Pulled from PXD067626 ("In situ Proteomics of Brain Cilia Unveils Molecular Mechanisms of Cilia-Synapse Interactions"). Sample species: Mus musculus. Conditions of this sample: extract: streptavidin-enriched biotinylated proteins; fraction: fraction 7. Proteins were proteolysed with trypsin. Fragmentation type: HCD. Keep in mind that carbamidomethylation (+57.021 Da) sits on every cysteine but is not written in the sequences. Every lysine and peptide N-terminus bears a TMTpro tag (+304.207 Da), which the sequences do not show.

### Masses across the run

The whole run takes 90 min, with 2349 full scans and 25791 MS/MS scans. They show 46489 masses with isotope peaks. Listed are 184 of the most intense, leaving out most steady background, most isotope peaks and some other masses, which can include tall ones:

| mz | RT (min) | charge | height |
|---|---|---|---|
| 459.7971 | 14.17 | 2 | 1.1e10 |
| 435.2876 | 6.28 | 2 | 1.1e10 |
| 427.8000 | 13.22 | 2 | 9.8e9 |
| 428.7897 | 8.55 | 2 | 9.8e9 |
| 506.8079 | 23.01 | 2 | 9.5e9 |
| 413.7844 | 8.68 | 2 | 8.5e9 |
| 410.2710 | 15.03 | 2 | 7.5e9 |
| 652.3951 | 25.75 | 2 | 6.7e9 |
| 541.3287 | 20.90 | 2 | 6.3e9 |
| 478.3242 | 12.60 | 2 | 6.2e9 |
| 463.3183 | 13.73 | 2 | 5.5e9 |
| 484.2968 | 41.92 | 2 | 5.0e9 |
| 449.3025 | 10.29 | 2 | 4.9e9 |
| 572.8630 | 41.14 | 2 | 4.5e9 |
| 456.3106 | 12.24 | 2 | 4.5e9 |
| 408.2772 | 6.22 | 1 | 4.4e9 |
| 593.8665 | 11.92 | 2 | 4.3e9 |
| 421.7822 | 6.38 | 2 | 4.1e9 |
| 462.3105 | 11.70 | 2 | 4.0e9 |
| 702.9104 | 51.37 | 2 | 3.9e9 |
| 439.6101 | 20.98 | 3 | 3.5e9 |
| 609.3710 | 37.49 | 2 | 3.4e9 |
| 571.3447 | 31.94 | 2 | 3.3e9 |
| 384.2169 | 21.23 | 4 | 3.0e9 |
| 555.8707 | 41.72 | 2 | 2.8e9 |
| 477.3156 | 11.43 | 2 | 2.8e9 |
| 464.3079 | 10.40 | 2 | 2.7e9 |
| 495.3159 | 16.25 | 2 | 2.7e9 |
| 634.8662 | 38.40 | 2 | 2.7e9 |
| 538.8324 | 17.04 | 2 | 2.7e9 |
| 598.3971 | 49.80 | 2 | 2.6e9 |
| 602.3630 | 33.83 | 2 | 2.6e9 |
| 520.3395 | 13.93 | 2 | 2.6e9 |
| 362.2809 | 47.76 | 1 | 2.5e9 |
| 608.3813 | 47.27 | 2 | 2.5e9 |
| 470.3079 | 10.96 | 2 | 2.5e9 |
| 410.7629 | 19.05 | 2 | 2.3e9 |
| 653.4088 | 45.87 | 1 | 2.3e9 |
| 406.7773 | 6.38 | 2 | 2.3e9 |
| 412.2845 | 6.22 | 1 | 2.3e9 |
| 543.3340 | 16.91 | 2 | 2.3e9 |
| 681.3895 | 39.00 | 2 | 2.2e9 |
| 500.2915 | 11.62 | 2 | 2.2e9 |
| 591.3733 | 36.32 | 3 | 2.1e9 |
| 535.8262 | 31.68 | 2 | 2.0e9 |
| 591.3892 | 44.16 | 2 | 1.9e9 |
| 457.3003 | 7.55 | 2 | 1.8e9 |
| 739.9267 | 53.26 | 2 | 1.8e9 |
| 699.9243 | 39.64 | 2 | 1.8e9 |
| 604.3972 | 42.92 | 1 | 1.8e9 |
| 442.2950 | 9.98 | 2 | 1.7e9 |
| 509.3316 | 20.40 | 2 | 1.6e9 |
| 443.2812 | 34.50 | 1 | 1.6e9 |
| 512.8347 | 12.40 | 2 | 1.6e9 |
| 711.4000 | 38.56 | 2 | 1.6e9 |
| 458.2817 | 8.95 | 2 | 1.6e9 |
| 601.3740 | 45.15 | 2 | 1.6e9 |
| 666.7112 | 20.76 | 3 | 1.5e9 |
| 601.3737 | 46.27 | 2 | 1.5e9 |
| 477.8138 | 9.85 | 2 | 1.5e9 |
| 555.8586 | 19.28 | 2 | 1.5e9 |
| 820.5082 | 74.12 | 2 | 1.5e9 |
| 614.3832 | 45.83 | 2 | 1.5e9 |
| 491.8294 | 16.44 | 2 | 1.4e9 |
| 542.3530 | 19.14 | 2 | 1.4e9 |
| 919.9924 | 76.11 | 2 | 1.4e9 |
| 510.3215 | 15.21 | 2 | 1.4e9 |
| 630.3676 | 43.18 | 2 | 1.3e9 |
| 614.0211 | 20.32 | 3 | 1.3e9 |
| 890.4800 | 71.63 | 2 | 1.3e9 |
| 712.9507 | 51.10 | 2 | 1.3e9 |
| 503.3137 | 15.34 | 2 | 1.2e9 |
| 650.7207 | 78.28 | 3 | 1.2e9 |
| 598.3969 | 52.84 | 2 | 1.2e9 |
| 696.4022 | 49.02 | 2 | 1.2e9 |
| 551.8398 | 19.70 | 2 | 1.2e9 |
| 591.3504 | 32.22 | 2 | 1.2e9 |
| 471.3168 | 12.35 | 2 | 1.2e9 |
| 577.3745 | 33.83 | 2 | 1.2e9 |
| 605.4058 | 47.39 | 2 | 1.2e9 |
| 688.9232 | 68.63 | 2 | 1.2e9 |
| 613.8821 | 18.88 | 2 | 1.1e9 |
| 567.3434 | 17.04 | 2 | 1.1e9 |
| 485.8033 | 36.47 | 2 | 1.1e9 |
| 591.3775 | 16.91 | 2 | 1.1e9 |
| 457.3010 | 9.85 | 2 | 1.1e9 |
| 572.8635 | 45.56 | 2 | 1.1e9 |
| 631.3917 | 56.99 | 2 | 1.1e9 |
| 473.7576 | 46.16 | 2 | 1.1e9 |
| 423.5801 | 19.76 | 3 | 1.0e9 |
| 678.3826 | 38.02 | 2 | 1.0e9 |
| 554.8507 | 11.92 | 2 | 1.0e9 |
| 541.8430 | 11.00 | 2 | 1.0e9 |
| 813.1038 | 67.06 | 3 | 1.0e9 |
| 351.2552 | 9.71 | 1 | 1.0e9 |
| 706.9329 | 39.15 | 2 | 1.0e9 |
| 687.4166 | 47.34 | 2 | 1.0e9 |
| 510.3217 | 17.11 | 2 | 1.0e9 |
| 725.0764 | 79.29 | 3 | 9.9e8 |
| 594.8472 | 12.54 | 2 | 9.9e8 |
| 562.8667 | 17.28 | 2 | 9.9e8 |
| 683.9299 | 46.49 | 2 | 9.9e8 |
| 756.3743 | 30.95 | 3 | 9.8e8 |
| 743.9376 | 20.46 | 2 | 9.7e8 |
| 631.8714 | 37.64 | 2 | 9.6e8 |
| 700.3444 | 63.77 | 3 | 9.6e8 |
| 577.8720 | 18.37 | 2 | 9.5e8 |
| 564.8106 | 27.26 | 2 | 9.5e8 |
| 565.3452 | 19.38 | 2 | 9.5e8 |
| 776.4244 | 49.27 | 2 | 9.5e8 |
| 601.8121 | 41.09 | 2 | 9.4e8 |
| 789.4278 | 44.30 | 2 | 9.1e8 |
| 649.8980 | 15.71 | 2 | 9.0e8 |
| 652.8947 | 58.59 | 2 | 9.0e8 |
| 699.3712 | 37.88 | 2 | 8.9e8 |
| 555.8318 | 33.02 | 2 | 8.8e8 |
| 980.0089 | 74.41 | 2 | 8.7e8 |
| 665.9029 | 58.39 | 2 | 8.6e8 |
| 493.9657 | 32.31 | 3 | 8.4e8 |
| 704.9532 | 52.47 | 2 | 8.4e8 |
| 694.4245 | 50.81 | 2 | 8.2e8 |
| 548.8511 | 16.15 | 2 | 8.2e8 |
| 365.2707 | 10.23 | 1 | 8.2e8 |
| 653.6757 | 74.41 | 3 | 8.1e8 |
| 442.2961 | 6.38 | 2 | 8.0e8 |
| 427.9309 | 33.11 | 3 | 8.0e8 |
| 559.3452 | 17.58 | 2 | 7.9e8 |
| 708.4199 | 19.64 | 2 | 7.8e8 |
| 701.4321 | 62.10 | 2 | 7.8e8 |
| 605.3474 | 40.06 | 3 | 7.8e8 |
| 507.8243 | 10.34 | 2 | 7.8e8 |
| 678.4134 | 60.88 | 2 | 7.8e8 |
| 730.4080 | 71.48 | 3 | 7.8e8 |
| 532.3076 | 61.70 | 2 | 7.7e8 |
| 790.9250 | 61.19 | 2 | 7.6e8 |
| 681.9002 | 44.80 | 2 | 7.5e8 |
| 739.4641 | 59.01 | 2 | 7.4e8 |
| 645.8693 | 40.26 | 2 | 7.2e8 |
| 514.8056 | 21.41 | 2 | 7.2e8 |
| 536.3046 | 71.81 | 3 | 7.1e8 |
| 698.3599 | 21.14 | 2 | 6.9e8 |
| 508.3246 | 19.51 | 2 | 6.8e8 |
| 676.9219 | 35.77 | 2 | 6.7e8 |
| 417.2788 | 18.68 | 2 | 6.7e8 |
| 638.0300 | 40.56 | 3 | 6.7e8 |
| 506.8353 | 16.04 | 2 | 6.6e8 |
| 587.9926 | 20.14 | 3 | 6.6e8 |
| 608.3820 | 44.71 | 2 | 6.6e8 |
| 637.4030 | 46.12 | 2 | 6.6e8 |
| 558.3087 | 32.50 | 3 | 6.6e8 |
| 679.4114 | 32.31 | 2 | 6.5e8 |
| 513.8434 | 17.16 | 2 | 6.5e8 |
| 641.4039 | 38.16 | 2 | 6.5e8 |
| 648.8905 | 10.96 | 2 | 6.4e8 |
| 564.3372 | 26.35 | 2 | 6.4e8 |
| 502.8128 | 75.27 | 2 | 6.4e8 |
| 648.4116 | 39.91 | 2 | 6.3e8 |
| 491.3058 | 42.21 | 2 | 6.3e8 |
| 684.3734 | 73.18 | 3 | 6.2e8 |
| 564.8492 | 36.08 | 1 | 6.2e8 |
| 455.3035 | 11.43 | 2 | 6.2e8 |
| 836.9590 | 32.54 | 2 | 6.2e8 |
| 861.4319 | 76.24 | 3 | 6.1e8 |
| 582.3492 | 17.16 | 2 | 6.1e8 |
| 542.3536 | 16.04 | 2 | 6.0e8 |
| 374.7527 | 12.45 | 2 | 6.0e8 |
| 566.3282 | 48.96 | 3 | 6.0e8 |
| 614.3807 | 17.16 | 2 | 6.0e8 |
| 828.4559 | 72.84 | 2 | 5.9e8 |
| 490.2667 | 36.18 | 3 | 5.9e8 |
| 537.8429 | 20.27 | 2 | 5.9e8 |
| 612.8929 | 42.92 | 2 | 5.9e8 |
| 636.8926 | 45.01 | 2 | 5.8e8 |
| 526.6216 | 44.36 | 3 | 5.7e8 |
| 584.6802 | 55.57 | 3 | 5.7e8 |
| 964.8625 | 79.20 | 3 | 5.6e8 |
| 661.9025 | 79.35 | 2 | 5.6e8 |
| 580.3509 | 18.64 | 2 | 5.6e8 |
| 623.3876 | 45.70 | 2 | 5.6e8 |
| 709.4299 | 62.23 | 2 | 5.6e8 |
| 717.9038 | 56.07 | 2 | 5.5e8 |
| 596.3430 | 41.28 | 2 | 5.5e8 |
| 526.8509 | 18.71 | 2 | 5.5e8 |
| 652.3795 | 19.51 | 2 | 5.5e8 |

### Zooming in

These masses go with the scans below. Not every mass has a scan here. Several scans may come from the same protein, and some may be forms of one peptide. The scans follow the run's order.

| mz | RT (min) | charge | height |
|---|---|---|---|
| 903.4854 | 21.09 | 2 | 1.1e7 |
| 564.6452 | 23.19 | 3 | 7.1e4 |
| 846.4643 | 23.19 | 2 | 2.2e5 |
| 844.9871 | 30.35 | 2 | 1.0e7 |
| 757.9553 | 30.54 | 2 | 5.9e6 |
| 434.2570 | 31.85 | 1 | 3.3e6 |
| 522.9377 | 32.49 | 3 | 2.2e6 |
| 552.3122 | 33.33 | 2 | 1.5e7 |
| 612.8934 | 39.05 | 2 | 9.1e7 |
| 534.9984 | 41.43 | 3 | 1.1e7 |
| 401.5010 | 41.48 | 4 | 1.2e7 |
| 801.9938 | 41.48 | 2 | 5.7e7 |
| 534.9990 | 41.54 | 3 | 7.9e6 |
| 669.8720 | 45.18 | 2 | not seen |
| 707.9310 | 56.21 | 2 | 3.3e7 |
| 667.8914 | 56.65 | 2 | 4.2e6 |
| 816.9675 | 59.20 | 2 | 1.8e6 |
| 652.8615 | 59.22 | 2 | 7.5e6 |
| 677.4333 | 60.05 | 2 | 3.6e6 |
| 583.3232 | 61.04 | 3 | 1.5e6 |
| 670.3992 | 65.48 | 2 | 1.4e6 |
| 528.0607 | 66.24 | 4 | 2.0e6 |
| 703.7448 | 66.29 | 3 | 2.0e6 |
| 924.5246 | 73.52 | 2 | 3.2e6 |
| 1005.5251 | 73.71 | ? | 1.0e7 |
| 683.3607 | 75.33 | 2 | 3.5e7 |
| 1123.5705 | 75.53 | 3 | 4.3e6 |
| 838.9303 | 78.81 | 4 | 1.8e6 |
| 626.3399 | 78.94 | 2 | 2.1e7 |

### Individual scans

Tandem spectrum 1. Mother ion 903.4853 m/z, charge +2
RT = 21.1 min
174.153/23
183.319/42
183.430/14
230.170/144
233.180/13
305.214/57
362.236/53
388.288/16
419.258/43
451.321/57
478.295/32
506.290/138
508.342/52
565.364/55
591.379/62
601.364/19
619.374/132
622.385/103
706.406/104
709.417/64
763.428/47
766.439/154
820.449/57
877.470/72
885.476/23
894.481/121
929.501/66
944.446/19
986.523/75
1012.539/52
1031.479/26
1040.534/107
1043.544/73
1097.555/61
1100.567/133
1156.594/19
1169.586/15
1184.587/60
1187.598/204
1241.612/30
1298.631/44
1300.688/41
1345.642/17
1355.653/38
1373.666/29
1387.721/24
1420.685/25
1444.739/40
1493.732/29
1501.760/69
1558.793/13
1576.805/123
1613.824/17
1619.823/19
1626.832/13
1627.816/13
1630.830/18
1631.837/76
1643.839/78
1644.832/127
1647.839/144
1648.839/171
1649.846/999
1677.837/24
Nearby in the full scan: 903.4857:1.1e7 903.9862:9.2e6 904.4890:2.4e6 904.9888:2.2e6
Top candidate: GGSISGGGYGSGGGK
Estimated confidence: near certain, 99%
Alternatives: none
Ion assignments: y1+ (451.321), y2+ (508.342), y3+ (565.364), y4+ (622.385), y5+ (709.417), y6+ (766.439), y7+ (929.501), y8+ (986.523), y9+ (1043.544), y10+ (1100.567), y11+ (1187.598), y12+ (1300.688), y13+ (1387.721), y14+ (1444.739), b1+ (362.236), b2+ (419.258), b3+ (506.290), b4+ (619.374), b5+ (706.406), b6+ (763.428), b7+ (820.449), b8+ (877.470), b9+ (1040.534), b10+ (1097.555), b11+ (1184.587), b12+ (1241.612), b13+ (1298.631), b14+ (1355.653), y11-H2O+ (1169.586), b4-H2O+ (601.364), a3+ (478.295), a4+ (591.379), a9+ (1012.539), a11+ (1156.594), prec-H2O++ (894.481), whole tag (305.214)

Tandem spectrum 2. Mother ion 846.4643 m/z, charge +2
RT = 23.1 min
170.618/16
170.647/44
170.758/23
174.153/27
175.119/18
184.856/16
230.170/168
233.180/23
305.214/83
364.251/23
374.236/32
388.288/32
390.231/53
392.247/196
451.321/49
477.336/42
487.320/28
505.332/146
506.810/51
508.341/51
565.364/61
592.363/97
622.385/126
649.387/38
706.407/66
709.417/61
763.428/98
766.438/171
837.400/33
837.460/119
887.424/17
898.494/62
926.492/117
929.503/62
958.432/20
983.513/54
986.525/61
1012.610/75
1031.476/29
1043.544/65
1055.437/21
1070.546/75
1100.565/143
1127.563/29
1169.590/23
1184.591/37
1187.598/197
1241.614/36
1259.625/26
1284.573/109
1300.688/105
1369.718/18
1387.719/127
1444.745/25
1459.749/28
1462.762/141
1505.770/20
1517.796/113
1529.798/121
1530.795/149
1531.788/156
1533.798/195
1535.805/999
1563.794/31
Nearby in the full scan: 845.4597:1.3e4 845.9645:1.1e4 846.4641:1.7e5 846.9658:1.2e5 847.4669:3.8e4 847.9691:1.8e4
Against scan 1, the neutral mass is about 114.04 Da lighter. Shared peaks include scan 1's y5+, y6+, y7+, y8+, y9+, y10+, y11+ and y12+. Moved by the same mass: that scan's b3+ to 392.247 (b1+ here), b4+ to 505.332 (b2+ here), b5+ to 592.363 (b3+ here), b6+ to 649.387 (b4+ here), b7+ to 706.407 (b5+ here).
Top candidate: SISGGGYGSGGGK
Estimated confidence: near certain, 99%
Alternatives: none
Ion assignments: y1+ (451.321), y2+ (508.341), y3+ (565.364), y4+ (622.385), y5+ (709.417), y6+ (766.438), y7+ (929.503), y8+ (986.525), y9+ (1043.544), y10+ (1100.565), y11+ (1187.598), y12+ (1300.688), b1+ (392.247), b2+ (505.332), b3+ (592.363), b4+ (649.387), b5+ (706.407), b6+ (763.428), b7+ (926.492), b8+ (983.513), b9+ (1070.546), b10+ (1127.563), b11+ (1184.591), b12+ (1241.614), y11-H2O+ (1169.590), b2-H2O+ (487.320), a1+ (364.251), a2+ (477.336), a7+ (898.494), prec-H2O++ (837.460), whole tag (305.214)

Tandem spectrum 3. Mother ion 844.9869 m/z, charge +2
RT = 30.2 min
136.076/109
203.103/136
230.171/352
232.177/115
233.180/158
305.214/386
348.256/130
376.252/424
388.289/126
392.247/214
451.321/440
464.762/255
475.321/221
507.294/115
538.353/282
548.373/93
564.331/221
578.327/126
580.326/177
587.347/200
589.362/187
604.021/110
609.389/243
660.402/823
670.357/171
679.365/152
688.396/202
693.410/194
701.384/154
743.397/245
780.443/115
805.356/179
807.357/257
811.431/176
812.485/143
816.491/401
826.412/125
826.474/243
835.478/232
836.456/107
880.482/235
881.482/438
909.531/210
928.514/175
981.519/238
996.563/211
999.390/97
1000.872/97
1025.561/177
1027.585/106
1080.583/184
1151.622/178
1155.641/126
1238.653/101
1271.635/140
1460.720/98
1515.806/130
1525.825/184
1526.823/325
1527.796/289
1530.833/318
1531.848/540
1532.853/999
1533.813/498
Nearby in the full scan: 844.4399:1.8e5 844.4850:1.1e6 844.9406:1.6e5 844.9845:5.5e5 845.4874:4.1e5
Top candidate: SSTISSNVASK
Estimated confidence: near certain, 99%
Alternatives: none
Ion assignments: y1+ (451.321), y2+ (538.353), y3+ (609.389), y6+ (909.531), y7+ (996.563), b1+ (392.247), b3+ (580.326), b4+ (693.410), b5+ (780.443), b7+ (981.519), b8+ (1080.583), b9+ (1151.622), b10+ (1238.653), whole tag (305.214)

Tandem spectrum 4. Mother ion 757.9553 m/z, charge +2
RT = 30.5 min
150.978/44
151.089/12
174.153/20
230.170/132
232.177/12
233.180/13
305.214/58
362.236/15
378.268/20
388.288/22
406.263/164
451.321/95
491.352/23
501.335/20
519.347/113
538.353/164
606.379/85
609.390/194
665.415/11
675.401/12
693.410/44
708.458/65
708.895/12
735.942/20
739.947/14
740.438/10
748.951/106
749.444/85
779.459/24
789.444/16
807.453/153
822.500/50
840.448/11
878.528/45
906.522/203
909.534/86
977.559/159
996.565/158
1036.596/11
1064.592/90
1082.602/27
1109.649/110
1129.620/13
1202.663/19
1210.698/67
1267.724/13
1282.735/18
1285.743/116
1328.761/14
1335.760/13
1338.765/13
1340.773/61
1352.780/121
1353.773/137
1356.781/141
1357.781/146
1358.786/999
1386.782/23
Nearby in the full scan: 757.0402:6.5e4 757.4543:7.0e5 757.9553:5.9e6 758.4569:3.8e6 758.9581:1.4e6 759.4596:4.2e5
Compared with scan 3, this peptide measures about 174.06 Da lighter. The peaks in common include scan 3's y1+, y2+, y3+, y6+ and y7+. Moved by the same mass: that scan's b3+ to 406.263 (b1+ here), b4+ to 519.347 (b2+ here), b5+ to 606.379 (b3+ here), b7+ to 807.453 (b5+ here), b8+ to 906.522 (b6+ here).
Top candidate: TISSNVASK
Estimated confidence: near certain, 99%
Alternatives: none
Ion assignments: y1+ (451.321), y2+ (538.353), y3+ (609.390), y4+ (708.458), y5+ (822.500), y6+ (909.534), y7+ (996.565), y8+ (1109.649), b1+ (406.263), b2+ (519.347), b3+ (606.379), b4+ (693.410), b5+ (807.453), b6+ (906.522), b7+ (977.559), b8+ (1064.592), b2-H2O+ (501.335), b4-H2O+ (675.401), b5-H2O+ (789.444), a1+ (378.268), a2+ (491.352), a4+ (665.415), a5+ (779.459), a6+ (878.528), a8+ (1036.596), prec-H2O++ (748.951), prec-NH3++ (749.444), whole tag (305.214)

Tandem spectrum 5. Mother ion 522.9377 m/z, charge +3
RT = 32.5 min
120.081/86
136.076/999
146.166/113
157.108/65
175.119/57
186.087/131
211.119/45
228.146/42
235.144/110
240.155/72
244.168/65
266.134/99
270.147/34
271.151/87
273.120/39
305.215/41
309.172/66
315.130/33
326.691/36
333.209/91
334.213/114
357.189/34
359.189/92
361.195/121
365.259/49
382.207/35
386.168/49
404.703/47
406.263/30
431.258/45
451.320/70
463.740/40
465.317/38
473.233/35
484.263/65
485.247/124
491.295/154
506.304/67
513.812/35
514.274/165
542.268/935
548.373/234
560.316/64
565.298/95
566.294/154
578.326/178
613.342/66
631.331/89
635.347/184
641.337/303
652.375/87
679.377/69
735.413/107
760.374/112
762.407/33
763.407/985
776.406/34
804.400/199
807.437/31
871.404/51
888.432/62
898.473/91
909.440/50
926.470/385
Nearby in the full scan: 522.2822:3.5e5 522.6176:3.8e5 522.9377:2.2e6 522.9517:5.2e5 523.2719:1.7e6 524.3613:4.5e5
Top candidate: TCIQEFTAHR
Estimated confidence: very likely, 90%
Alternatives: none
Ion assignments: y1+ (175.119), y4+ (484.263), y5+ (631.331), y6+ (760.374), y7+ (888.432), b1+ (406.263), b2+ (566.294), b3+ (679.377), b4+ (807.437), y1-H2O+ (157.108), y7-NH3+ (871.404), imm(F) (120.081), whole tag (305.215)

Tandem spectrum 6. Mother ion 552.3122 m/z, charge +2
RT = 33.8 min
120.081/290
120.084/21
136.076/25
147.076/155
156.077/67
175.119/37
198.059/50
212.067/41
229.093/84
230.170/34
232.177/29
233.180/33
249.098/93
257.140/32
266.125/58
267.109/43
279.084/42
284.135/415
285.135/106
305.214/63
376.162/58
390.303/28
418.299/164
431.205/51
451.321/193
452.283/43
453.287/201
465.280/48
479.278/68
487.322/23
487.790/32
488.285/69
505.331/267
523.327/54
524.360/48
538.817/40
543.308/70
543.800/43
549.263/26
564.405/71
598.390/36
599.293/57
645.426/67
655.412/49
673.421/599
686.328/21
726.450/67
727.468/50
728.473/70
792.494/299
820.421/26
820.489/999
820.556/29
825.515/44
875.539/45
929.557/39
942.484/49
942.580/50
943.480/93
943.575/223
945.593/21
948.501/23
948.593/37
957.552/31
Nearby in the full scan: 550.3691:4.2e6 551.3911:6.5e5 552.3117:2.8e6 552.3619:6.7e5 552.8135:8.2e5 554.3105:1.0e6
Top candidate: LSPAFHQ
Estimated confidence: very likely, 90%
Alternatives: none
Ion assignments: y1+ (147.076), y2+ (284.135), y3+ (431.205), y5+ (599.293), y6+ (686.328), b1+ (418.299), b2+ (505.331), b4+ (673.421), b5+ (820.489), b6+ (957.552), b6++ (479.278), y2-H2O+ (266.125), y2-NH3+ (267.109), b2-H2O+ (487.322), b4-H2O+ (655.412), a1+ (390.303), a4+ (645.426), a5+ (792.494), a6+ (929.557), prec-H2O++ (543.308), prec-NH3++ (543.800), FH-CO internal (257.140), FH internal (285.135), imm(F) (120.081), whole tag (305.214)

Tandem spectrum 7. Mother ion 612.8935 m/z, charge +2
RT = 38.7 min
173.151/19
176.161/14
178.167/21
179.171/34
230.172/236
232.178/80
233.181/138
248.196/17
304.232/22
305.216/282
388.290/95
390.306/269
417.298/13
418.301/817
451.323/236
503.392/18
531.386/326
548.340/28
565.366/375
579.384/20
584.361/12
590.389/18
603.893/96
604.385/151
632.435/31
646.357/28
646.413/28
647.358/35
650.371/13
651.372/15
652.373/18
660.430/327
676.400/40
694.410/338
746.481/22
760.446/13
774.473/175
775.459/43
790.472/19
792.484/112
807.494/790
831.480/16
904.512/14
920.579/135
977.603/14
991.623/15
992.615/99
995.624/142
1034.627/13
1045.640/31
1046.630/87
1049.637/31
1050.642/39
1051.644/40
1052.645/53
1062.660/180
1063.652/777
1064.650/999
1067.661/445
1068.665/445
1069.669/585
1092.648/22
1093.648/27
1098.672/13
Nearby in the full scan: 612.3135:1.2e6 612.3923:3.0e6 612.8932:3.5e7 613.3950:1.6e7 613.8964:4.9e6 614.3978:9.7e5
Top candidate: unknown

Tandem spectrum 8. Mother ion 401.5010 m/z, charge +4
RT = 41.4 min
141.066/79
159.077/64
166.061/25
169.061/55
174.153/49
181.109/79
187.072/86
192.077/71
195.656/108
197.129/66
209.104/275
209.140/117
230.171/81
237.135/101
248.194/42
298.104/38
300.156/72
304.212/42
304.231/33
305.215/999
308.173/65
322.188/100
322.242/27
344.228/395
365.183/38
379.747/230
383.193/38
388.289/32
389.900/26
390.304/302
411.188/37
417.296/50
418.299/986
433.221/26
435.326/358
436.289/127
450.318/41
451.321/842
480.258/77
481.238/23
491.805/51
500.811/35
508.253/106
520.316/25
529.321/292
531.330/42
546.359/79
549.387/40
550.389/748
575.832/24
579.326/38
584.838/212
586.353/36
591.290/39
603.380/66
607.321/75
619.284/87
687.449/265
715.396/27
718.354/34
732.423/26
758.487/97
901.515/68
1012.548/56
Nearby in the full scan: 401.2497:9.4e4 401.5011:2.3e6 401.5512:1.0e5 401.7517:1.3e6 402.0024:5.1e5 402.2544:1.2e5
Top candidate: LQGEIAHVK
Estimated confidence: near certain, 99%
Alternatives: none
Ion assignments: y1+ (451.321), y2+ (550.389), y3+ (687.449), y3++ (344.228), y4+ (758.487), y4++ (379.747), y5++ (436.289), y6++ (500.811), y7++ (529.321), b1+ (418.299), b2+ (546.359), b3+ (603.380), b4+ (732.423), y6-H2O++ (491.805), y7-H2O++ (520.316), y8-NH3++ (584.838), b3-NH3+ (586.353), b4-NH3+ (715.396), a1+ (390.304), GE-CO internal (159.077), GE-H2O internal (169.061), AH-CO internal (181.109), GE internal (187.072), AH internal (209.104), HV-CO internal (209.140), HV internal (237.135), GEI internal (300.156), AHV internal (308.173), IAH internal (322.188), whole tag (305.215)

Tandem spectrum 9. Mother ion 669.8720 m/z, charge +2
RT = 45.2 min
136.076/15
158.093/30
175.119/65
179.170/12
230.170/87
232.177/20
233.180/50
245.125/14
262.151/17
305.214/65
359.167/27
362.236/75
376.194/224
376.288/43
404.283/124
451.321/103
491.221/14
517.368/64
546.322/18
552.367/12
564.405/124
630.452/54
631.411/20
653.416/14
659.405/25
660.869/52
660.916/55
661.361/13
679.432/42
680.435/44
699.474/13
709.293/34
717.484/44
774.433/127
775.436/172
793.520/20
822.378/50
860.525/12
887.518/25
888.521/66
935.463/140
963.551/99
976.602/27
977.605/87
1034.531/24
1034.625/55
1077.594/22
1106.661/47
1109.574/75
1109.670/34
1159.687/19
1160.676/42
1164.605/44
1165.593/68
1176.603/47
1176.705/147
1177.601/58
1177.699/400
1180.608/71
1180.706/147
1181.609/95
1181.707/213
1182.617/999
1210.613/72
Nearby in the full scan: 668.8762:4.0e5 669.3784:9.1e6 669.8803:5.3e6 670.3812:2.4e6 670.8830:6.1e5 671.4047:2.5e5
Top candidate: VILSMDNSR
Estimated confidence: near certain, 99%
Alternatives: none
Ion assignments: y1+ (175.119), y2+ (262.151), y3+ (376.194), y4+ (491.221), y6+ (709.293), y7+ (822.378), y8+ (935.463), b1+ (404.283), b2+ (517.368), b3+ (630.452), b4+ (717.484), b6+ (963.551), b7+ (1077.594), y1-NH3+ (158.093), y2-NH3+ (245.125), y3-NH3+ (359.167), b4-H2O+ (699.474), a1+ (376.288), prec-H2O++ (660.869), prec-NH3++ (661.361), whole tag (305.214)

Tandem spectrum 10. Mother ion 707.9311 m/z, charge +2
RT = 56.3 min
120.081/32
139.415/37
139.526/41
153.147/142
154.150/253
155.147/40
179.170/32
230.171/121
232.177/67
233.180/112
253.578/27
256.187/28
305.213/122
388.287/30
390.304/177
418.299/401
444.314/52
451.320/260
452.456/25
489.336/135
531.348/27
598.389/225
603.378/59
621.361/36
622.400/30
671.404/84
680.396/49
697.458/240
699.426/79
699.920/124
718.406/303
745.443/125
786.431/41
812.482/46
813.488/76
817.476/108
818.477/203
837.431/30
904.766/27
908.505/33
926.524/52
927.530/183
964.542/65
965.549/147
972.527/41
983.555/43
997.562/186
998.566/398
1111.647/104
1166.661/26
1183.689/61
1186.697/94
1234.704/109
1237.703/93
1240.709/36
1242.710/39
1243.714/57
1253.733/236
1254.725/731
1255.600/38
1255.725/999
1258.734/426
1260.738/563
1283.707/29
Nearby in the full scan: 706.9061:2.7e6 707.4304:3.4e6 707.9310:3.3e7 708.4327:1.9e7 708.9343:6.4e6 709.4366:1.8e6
Top candidate: IANDVFK
Estimated confidence: near certain, 99%
Alternatives: none
Ion assignments: y1+ (451.320), y2+ (598.389), y3+ (697.458), y4+ (812.482), y5+ (926.524), y6+ (997.562), b1+ (418.299), b2+ (489.336), b3+ (603.378), b4+ (718.406), b5+ (817.476), b6+ (964.542), a1+ (390.304), imm(F) (120.081), whole tag (305.213)

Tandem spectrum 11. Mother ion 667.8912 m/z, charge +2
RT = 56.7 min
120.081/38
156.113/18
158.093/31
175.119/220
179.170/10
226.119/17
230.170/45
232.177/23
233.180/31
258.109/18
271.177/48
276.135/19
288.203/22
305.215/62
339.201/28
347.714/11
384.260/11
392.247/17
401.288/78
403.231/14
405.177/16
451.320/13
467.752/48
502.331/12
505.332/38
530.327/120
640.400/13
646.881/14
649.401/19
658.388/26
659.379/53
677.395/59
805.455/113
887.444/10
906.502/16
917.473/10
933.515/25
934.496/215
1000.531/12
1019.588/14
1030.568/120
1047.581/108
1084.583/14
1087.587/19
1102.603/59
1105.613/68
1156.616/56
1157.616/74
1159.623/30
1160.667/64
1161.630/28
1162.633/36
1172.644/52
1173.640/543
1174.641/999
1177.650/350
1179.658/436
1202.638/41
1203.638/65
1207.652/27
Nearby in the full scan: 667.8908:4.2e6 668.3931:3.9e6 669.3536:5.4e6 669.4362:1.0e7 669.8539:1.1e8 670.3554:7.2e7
Top candidate: PQFQEILR
Estimated confidence: near certain, 99%
Alternatives: none
Ion assignments: y1+ (175.119), y2+ (288.203), y3+ (401.288), y5+ (658.388), y6++ (403.231), y7+ (933.515), b2+ (530.327), b3+ (677.395), b4+ (805.455), b5+ (934.496), b6+ (1047.581), b7+ (1160.667), y1-NH3+ (158.093), y2-NH3+ (271.177), y3-NH3+ (384.260), b5-NH3+ (917.473), a2+ (502.331), a3+ (649.401), a5+ (906.502), a6+ (1019.588), prec-NH3++ (659.379), FQE internal (405.177), imm(F) (120.081), whole tag (305.215)

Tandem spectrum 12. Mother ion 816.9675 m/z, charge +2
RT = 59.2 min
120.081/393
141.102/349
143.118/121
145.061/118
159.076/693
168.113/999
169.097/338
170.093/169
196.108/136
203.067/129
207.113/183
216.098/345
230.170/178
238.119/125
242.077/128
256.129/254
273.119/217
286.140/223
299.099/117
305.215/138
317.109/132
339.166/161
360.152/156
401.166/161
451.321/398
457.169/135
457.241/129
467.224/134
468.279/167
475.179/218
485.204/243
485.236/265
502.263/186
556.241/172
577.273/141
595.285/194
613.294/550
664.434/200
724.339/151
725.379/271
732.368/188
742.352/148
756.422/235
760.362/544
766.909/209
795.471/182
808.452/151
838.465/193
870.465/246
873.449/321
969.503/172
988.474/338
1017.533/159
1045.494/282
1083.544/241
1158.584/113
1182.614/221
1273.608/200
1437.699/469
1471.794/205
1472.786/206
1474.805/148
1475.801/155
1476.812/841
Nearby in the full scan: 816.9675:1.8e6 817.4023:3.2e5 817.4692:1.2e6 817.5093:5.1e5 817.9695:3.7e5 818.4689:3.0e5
Top candidate: YQELMNVK
Estimated confidence: very likely, 90%
Alternatives: none
Ion assignments: y1+ (451.321), y3+ (664.434), y4+ (795.471), b1+ (468.279), b3+ (725.379), b4+ (838.465), b5+ (969.503), b6+ (1083.544), b7+ (1182.614), prec-NH3++ (808.452), whole tag (305.215)

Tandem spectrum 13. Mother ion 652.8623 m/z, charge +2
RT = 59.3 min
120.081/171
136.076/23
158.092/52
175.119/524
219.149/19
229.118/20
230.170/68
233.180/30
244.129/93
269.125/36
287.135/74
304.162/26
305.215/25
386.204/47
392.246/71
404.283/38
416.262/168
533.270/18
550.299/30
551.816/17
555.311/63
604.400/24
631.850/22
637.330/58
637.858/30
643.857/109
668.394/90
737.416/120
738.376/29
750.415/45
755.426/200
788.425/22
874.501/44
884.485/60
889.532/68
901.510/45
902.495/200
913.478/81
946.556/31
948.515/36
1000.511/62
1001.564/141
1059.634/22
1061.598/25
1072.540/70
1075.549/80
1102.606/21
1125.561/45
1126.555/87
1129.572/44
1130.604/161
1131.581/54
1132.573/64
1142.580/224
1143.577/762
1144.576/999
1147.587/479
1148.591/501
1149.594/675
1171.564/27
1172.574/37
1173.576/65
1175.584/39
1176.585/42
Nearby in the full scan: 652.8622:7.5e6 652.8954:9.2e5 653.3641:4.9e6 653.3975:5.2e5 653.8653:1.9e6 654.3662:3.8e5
Top candidate: SYLSFVER
Estimated confidence: near certain, 99%
Alternatives: none
Ion assignments: y1+ (175.119), y2+ (304.162), y4+ (550.299), y5+ (637.330), y6+ (750.415), y7+ (913.478), b1+ (392.246), b2+ (555.311), b3+ (668.394), b4+ (755.426), b5+ (902.495), b6+ (1001.564), b7+ (1130.604), y1-NH3+ (158.092), y2-NH3+ (287.135), y3-NH3+ (386.204), y4-NH3+ (533.270), b4-H2O+ (737.416), b5-H2O+ (884.485), a5+ (874.501), a7+ (1102.606), prec-H2O++ (643.857), imm(F) (120.081), imm(Y) (136.076), whole tag (305.215)

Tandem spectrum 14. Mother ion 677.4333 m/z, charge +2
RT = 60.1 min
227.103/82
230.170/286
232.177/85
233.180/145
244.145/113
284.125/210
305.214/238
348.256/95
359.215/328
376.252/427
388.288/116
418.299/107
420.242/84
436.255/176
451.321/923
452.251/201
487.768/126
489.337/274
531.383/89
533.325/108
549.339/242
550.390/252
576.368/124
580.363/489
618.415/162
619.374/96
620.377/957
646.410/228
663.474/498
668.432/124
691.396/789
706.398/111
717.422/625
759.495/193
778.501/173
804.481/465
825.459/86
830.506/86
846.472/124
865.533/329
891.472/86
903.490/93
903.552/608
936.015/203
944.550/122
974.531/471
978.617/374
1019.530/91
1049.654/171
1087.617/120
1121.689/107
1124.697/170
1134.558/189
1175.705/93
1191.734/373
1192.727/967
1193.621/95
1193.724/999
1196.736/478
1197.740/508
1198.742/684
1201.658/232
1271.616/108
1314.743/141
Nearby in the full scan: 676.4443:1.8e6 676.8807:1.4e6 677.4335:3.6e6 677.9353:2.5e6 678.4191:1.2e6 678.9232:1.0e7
Top candidate: ALSDLVK
Estimated confidence: near certain, 99%
Alternatives: none
Ion assignments: y1+ (451.321), y2+ (550.390), y3+ (663.474), y4+ (778.501), y5+ (865.533), y6+ (978.617), b1+ (376.252), b2+ (489.337), b3+ (576.368), b4+ (691.396), b5+ (804.481), b6+ (903.552), a1+ (348.256), prec-H2O++ (668.432), whole tag (305.214)
Further peaks fit a co-eluting peptide: MLAPEGALNIHEK [z=3] - b2+ (549.339), y2+ (580.363), b3+ (620.377), y3+ (717.422), y4+ (830.506), b5+ (846.472), b6+ (903.490), y5+ (944.550), b7+ (974.531), b8+ (1087.617), b9+ (1201.658), b10+ (1314.743)

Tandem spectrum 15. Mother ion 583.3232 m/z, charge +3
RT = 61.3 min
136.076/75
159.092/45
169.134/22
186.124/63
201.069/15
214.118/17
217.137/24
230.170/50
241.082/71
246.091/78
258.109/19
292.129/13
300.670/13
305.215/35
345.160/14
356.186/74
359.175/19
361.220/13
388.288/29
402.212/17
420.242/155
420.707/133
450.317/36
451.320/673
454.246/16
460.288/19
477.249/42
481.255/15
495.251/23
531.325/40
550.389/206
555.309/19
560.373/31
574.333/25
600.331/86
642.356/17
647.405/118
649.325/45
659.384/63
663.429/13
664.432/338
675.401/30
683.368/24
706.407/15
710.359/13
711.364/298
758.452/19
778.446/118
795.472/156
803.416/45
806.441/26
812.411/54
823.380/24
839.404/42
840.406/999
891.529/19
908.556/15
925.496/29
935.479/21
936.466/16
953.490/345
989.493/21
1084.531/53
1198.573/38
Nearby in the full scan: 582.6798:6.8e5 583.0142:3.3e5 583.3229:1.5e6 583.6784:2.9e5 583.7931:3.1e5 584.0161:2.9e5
Against scan 12, the neutral mass is about 115.03 Da heavier. Recurring here: scan 12's y1+, y3+ and y4+. Moved by the same mass: that scan's b3+ to 840.406 (b4+ here), b4+ to 953.490 (b5+ here), b5+ to 1084.531 (b6+ here), b6+ to 1198.573 (b7+ here).
Top candidate: DYQELMNVK
Estimated confidence: near certain, 99%
Alternatives: none
Ion assignments: y1+ (451.320), y2+ (550.389), y3+ (664.432), y4+ (795.472), y5+ (908.556), b1+ (420.242), b3+ (711.364), b4+ (840.406), b5+ (953.490), b6+ (1084.531), b7+ (1198.573), y3-NH3+ (647.405), y4-NH3+ (778.446), y5-NH3+ (891.529), b4-NH3+ (823.380), b5-H2O+ (935.479), b5-NH3+ (936.466), a2+ (555.309), a3+ (683.368), a4+ (812.411), a5+ (925.496), NV-CO internal (186.124), NV internal (214.118), MN internal (246.091), QE internal (258.109), YQ internal (292.129), MNV internal (345.160), LMN internal (359.175), imm(Y) (136.076), whole tag (305.215)

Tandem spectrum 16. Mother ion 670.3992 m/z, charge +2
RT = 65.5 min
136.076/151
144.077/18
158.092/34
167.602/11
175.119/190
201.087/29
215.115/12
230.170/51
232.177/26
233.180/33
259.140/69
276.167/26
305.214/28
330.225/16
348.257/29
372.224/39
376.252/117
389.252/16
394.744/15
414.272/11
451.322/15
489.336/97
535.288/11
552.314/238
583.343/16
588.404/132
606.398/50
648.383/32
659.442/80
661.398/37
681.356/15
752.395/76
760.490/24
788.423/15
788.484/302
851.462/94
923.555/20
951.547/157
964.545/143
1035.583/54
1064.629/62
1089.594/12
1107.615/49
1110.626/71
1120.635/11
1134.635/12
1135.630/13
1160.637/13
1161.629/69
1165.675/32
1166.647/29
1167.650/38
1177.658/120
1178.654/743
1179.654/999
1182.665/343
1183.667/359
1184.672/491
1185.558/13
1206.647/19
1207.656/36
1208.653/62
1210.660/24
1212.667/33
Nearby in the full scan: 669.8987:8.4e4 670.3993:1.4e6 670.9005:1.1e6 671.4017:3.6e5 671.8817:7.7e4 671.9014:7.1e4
Top candidate: ALVAEYLTR
Estimated confidence: near certain, 99%
Alternatives: none
Ion assignments: y1+ (175.119), y2+ (276.167), y3+ (389.252), y4+ (552.314), y5+ (681.356), y6+ (752.395), y7+ (851.462), y8+ (964.545), b1+ (376.252), b2+ (489.336), b3+ (588.404), b4+ (659.442), b5+ (788.484), b6+ (951.547), b7+ (1064.629), b8+ (1165.675), y1-NH3+ (158.092), y2-NH3+ (259.140), y3-NH3+ (372.224), y4-NH3+ (535.288), a1+ (348.257), a5+ (760.490), a6+ (923.555), prec-H2O++ (661.398), imm(Y) (136.076), whole tag (305.214)

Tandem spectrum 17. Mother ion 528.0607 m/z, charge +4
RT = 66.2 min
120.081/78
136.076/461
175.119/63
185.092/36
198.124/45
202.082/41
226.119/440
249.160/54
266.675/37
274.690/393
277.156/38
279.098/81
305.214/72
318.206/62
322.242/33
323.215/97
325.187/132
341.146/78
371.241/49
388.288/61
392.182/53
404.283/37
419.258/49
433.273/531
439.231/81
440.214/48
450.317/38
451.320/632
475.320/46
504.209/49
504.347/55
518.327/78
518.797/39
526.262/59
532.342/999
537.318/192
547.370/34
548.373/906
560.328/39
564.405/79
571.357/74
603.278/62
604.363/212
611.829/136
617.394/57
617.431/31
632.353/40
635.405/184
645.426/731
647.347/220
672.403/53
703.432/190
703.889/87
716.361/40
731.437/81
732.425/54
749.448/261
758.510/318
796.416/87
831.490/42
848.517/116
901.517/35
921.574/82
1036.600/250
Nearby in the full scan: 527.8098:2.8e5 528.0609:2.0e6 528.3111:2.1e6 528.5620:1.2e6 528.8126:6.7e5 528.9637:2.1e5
Top candidate: QVLLYDPQVNSPK
Estimated confidence: near certain, 99%
Alternatives: none
Ion assignments: y1+ (451.320), y2+ (548.373), y2++ (274.690), y3+ (635.405), y3++ (318.206), y4+ (749.448), y5+ (848.517), y7++ (537.318), b1+ (433.273), b2+ (532.342), b3+ (645.426), b4+ (758.510), b5+ (921.574), b6+ (1036.600), y3-H2O+ (617.394), y4-H2O+ (731.437), y4-NH3+ (732.425), y5-NH3+ (831.490), a2+ (504.347), a3+ (617.431), SP internal (185.092), PQ-CO internal (198.124), NS internal (202.082), PQ internal (226.119), LY-CO internal (249.160), LY internal (277.156), YD internal (279.098), PQV internal (325.187), DPQ internal (341.146), LYD internal (392.182), PQVN internal (439.231), DPQV internal (440.214), YDPQ internal (504.209), PQVNS internal (526.262), imm(Y) (136.076), whole tag (305.214)

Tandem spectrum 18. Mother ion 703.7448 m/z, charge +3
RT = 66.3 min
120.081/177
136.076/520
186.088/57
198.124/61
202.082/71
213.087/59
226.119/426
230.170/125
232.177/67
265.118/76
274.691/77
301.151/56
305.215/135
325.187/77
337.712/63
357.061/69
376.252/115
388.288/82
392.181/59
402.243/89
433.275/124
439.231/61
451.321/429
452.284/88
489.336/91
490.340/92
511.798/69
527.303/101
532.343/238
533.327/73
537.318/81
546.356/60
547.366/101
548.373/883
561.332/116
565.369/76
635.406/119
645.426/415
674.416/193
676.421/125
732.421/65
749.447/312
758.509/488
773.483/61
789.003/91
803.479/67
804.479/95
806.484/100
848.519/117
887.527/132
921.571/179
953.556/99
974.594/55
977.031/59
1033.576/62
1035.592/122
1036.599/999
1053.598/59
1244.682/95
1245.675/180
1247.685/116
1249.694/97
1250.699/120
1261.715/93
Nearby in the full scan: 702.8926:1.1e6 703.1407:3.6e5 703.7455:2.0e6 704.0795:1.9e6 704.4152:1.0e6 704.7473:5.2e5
Same neutral mass as scan 17, at another charge and at about the same time. Shared peaks include that scan's b6+, y1+, y2+, y2++, y3+, y4+, y5+ and y7++.
Top candidate: QVLLYDPQVNSPK
Estimated confidence: near certain, 99%
Alternatives: none
Ion assignments: y1+ (451.321), y2+ (548.373), y2++ (274.691), y3+ (635.406), y4+ (749.447), y5+ (848.519), y7++ (537.318), b1+ (433.275), b2+ (532.343), b3+ (645.426), b4+ (758.509), b5+ (921.571), b6+ (1036.599), b8+ (1261.715), y4-NH3+ (732.421), b8-NH3+ (1244.682), PQ-CO internal (198.124), NS internal (202.082), DP internal (213.087), PQ internal (226.119), VNS internal (301.151), PQV internal (325.187), LYD internal (392.181), PQVN internal (439.231), imm(Y) (136.076), whole tag (305.215)

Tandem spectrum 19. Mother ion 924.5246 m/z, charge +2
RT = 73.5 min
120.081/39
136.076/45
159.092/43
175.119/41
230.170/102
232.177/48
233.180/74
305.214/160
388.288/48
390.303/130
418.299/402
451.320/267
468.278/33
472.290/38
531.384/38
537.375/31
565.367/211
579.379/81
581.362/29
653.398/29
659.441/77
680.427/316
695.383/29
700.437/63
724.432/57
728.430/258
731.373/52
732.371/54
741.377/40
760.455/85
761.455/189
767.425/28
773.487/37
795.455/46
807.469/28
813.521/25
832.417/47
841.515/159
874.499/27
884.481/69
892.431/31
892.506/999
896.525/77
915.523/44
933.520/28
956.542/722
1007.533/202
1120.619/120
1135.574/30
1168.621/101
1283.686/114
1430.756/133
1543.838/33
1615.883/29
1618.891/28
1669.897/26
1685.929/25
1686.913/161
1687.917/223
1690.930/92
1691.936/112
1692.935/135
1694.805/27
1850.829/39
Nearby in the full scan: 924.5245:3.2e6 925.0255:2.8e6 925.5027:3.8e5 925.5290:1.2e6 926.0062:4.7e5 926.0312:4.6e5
Top candidate: LFYLDPDTQK
Estimated confidence: near certain, 99%
Alternatives: none
Ion assignments: y1+ (451.320), y2+ (579.379), y3+ (680.427), y4+ (795.455), y5+ (892.506), y6+ (1007.533), y7+ (1120.619), y8+ (1283.686), y9+ (1430.756), b1+ (418.299), b2+ (565.367), b3+ (728.430), b4+ (841.515), b5+ (956.542), b7+ (1168.621), y5-H2O+ (874.499), a1+ (390.303), a2+ (537.375), a3+ (700.437), a4+ (813.521), prec-H2O++ (915.523), imm(F) (120.081), imm(Y) (136.076), whole tag (305.214)

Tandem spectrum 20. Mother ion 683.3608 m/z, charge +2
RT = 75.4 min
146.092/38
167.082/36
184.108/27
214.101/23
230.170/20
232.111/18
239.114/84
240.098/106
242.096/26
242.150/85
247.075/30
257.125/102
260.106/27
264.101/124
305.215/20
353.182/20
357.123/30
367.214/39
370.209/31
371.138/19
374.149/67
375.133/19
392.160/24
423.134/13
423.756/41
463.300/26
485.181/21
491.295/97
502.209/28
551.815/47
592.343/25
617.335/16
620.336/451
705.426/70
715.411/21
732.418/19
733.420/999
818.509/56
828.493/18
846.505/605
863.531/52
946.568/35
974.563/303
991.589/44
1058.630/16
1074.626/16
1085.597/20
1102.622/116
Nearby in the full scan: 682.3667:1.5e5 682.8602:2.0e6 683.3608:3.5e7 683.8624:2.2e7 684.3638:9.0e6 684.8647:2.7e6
Top candidate: WELLQQMN
Estimated confidence: near certain, 99%
Alternatives: none
Ion assignments: y2+ (264.101), y3+ (392.160), b1+ (491.295), b2+ (620.336), b3+ (733.420), b4+ (846.505), b5+ (974.563), b6+ (1102.622), y2-NH3+ (247.075), y3-H2O+ (374.149), y3-NH3+ (375.133), y4-H2O+ (502.209), b3-H2O+ (715.411), b4-H2O+ (828.493), b6-NH3+ (1085.597), a1+ (463.300), a2+ (592.343), a3+ (705.426), a4+ (818.509), a5+ (946.568), a6+ (1074.626), QM-CO internal (232.111), LQ internal (242.150), QQ internal (257.125), QM internal (260.106), LQQ internal (370.209), whole tag (305.215)

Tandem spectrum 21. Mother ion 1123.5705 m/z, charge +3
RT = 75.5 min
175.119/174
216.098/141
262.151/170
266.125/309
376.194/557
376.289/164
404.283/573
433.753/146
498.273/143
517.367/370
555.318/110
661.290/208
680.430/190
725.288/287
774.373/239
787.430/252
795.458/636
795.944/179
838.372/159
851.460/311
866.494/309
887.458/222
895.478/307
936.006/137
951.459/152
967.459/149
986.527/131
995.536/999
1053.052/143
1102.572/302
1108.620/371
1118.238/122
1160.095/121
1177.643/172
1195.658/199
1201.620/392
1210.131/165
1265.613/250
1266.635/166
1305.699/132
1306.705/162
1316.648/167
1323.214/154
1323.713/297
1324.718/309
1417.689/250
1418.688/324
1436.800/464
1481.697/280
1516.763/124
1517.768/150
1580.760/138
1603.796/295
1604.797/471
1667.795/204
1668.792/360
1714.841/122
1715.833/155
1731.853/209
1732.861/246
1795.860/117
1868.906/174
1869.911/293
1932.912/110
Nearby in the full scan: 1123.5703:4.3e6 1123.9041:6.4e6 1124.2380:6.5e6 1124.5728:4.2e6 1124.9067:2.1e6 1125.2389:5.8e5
Relative to scan 9, the neutral mass is about 2029.96 Da heavier. Recurring here: that scan's b1+, b2+, y1+, y2+ and y3+.
Top candidate: VLYDAEISQIHQSVTDTNVILSM(+15.99)DNSR
Estimated confidence: near certain, 99%
Alternatives: none
Ion assignments: y1+ (175.119), y2+ (262.151), y3+ (376.194), y6+ (725.288), y7+ (838.372), y8+ (951.459), y11+ (1265.613), y13+ (1481.697), y14+ (1580.760), y15+ (1667.795), y16+ (1795.860), y17+ (1932.912), b1+ (404.283), b2+ (517.367), b3+ (680.430), b4+ (795.458), b5+ (866.494), b6+ (995.536), b7+ (1108.620), b8+ (1195.658), b9+ (1323.713), b10+ (1436.800), b11++ (787.430), b12++ (851.460), b18++ (1160.095), y6-CH4SO+ (661.290), y7-CH4SO+ (774.373), y8-CH4SO+ (887.458), y11-CH4SO+ (1201.620), y12-CH4SO+ (1316.648), y13-CH4SO+ (1417.689), y14-CH4SO+ (1516.763), y15-CH4SO+ (1603.796), y16-CH4SO+ (1731.853), y17-CH4SO+ (1868.906), b8-H2O+ (1177.643), b9-H2O+ (1305.699), b14-NH3++ (936.006), b15-NH3++ (986.527), a1+ (376.289), SQ internal (216.098), HQ internal (266.125), b9-H2O+ M+1 (1306.705), b9+ M+1 (1324.718), y13-CH4SO+ M+1 (1418.688), y14-CH4SO+ M+1 (1517.768), y15-CH4SO+ M+1 (1604.797), y15+ M+1 (1668.792), y16-CH4SO+ M+1 (1732.861), y17-CH4SO+ M+1 (1869.911)

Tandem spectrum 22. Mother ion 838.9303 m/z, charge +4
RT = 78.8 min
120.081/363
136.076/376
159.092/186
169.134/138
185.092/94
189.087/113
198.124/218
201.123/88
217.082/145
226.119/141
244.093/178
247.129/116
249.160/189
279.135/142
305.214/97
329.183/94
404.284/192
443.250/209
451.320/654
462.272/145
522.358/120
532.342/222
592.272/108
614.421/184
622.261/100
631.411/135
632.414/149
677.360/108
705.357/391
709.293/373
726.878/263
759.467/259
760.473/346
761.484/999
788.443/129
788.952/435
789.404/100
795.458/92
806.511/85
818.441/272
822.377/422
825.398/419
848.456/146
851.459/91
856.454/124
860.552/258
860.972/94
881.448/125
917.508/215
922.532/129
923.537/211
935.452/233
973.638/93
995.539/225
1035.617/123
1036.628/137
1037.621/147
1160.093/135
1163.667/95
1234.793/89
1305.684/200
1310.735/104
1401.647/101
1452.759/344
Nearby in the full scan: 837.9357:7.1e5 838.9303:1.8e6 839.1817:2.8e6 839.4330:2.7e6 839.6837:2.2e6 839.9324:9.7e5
Relative to scan 21, the neutral mass is about 16.00 Da lighter. The peaks in common include scan 21's b1+, b4+, b6+, b12++ and b18++. Shifted by that mass: that scan's y6+ to 709.293, y7+ to 822.377.
Top candidate: VLYDAEISQIHQSVTDTNVILSMDNSR
Estimated confidence: very likely, 90%
Alternatives: none
Ion assignments: y5+ (622.261), y6+ (709.293), y7+ (822.377), b1+ (404.284), b4+ (795.458), b6+ (995.539), b12++ (851.459), b18++ (1160.093), imm(Y) (136.076), whole tag (305.214)

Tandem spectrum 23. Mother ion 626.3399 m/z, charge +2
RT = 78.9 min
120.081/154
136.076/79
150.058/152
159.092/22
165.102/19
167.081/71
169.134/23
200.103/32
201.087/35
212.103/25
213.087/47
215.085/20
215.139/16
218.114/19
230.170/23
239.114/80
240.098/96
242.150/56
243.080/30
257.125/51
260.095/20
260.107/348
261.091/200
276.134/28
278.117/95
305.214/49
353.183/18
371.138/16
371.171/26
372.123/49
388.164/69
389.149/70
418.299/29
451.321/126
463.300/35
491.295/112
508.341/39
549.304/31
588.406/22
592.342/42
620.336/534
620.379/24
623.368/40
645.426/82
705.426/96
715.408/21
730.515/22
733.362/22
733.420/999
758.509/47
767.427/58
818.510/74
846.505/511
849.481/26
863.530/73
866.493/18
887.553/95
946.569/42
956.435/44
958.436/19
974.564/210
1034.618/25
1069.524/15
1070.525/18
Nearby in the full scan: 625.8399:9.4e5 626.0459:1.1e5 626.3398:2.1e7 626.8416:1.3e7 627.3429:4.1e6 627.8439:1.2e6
Against scan 20, this peptide measures about 114.04 Da lighter. Shared peaks include that scan's b1+, b2+, b3+, b4+ and b5+. Shifted by that mass: scan 20's y2+ to 150.058 (y1+ here), y3+ to 278.117 (y2+ here).
Top candidate: WELLQQM
Estimated confidence: near certain, 99%
Alternatives: none
Ion assignments: y1+ (150.058), y2+ (278.117), b1+ (491.295), b2+ (620.336), b3+ (733.420), b4+ (846.505), b5+ (974.564), y2-H2O+ (260.107), y2-NH3+ (261.091), y3-H2O+ (388.164), y3-NH3+ (389.149), b3-H2O+ (715.408), a1+ (463.300), a2+ (592.342), a3+ (705.426), a4+ (818.510), a5+ (946.569), LQ internal (242.150), QQ internal (257.125), imm(W) (159.092), whole tag (305.214)

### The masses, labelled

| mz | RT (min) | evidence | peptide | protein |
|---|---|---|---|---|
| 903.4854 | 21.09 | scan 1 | GGSISGGGYGSGGGK | KRT2 of Homo sapiens (or a close relative), a contaminant |
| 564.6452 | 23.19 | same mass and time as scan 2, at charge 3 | SISGGGYGSGGGK | KRT2 of Homo sapiens (or a close relative), a contaminant |
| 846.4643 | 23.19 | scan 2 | SISGGGYGSGGGK | KRT2 of Homo sapiens (or a close relative), a contaminant |
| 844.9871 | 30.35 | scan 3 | SSTISSNVASK | KRT2 of Homo sapiens (or a close relative), a contaminant |
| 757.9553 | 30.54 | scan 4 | TISSNVASK | KRT2 of Homo sapiens (or a close relative), a contaminant |
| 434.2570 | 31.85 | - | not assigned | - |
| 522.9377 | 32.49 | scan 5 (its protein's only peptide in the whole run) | TCIQEFTAHR | Strn (rests on one peptide) |
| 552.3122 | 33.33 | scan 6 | LSPAFHQ | Relch |
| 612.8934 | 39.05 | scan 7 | not assigned | - |
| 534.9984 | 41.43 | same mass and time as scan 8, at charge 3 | LQGEIAHVK | KRT2 of Homo sapiens (or a close relative), a contaminant |
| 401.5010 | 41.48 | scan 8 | LQGEIAHVK | KRT2 of Homo sapiens (or a close relative), a contaminant |
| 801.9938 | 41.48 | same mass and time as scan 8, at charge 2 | LQGEIAHVK | KRT2 of Homo sapiens (or a close relative), a contaminant |
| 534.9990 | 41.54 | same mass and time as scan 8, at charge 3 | LQGEIAHVK | KRT2 of Homo sapiens (or a close relative), a contaminant |
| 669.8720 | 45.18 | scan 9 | VILSMDNSR | KRT2 of Homo sapiens (or a close relative), a contaminant |
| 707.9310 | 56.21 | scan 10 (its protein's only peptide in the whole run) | IANDVFK | Slc27a4 (rests on one peptide) |
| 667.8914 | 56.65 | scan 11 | PQFQEILR | Relch |
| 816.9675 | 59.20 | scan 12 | YQELMNVK | KRT2 of Homo sapiens (or a close relative), a contaminant |
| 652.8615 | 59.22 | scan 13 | SYLSFVER | Brinp1 |
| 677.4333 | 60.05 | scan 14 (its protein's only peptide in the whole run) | ALSDLVK | Plch2 (rests on one peptide) |
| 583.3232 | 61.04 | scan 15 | DYQELMNVK | KRT2 of Homo sapiens (or a close relative), a contaminant |
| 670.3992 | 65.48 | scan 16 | ALVAEYLTR | Dock9 |
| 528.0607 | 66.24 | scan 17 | QVLLYDPQVNSPK | Cul5 |
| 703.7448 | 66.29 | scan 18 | QVLLYDPQVNSPK | Cul5 |
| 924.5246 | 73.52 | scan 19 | LFYLDPDTQK | Dock9 |
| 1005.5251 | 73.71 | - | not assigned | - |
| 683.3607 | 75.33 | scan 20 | WELLQQMN | KRT2 of Homo sapiens (or a close relative), a contaminant |
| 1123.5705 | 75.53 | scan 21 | VLYDAEISQIHQSVTDTNVILSM(+15.99)DNSR | KRT2 of Homo sapiens (or a close relative), a contaminant |
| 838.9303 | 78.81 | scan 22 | VLYDAEISQIHQSVTDTNVILSMDNSR | KRT2 of Homo sapiens (or a close relative), a contaminant |
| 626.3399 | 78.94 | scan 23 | WELLQQM | KRT2 of Homo sapiens (or a close relative), a contaminant |

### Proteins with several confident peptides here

- Scans 1, 2, 3, 4, 8, 9, 12, 15, 20, 21, 22 and 23: 11 peptides of Keratin, type II cytoskeletal 2 epidermal (KRT2, P35908, Homo sapiens), a common contaminant. These scans cover residues 210-217, 315-341, 406-414, 462-470, 505-515 and 581-595 of its 639 residues. 1 of the peptides could also come from a close relative.
- Scans 6 and 11: 2 peptides of RAB11-binding protein RELCH (Relch, Q148V7). These scans cover residues 485-491 and 880-887 of its 1216 residues.
- Scans 16 and 19: 2 peptides of Dedicator of cytokinesis protein 9 (Dock9, Q8BIK4). These scans cover residues 349-358 and 1652-1660 of its 2055 residues.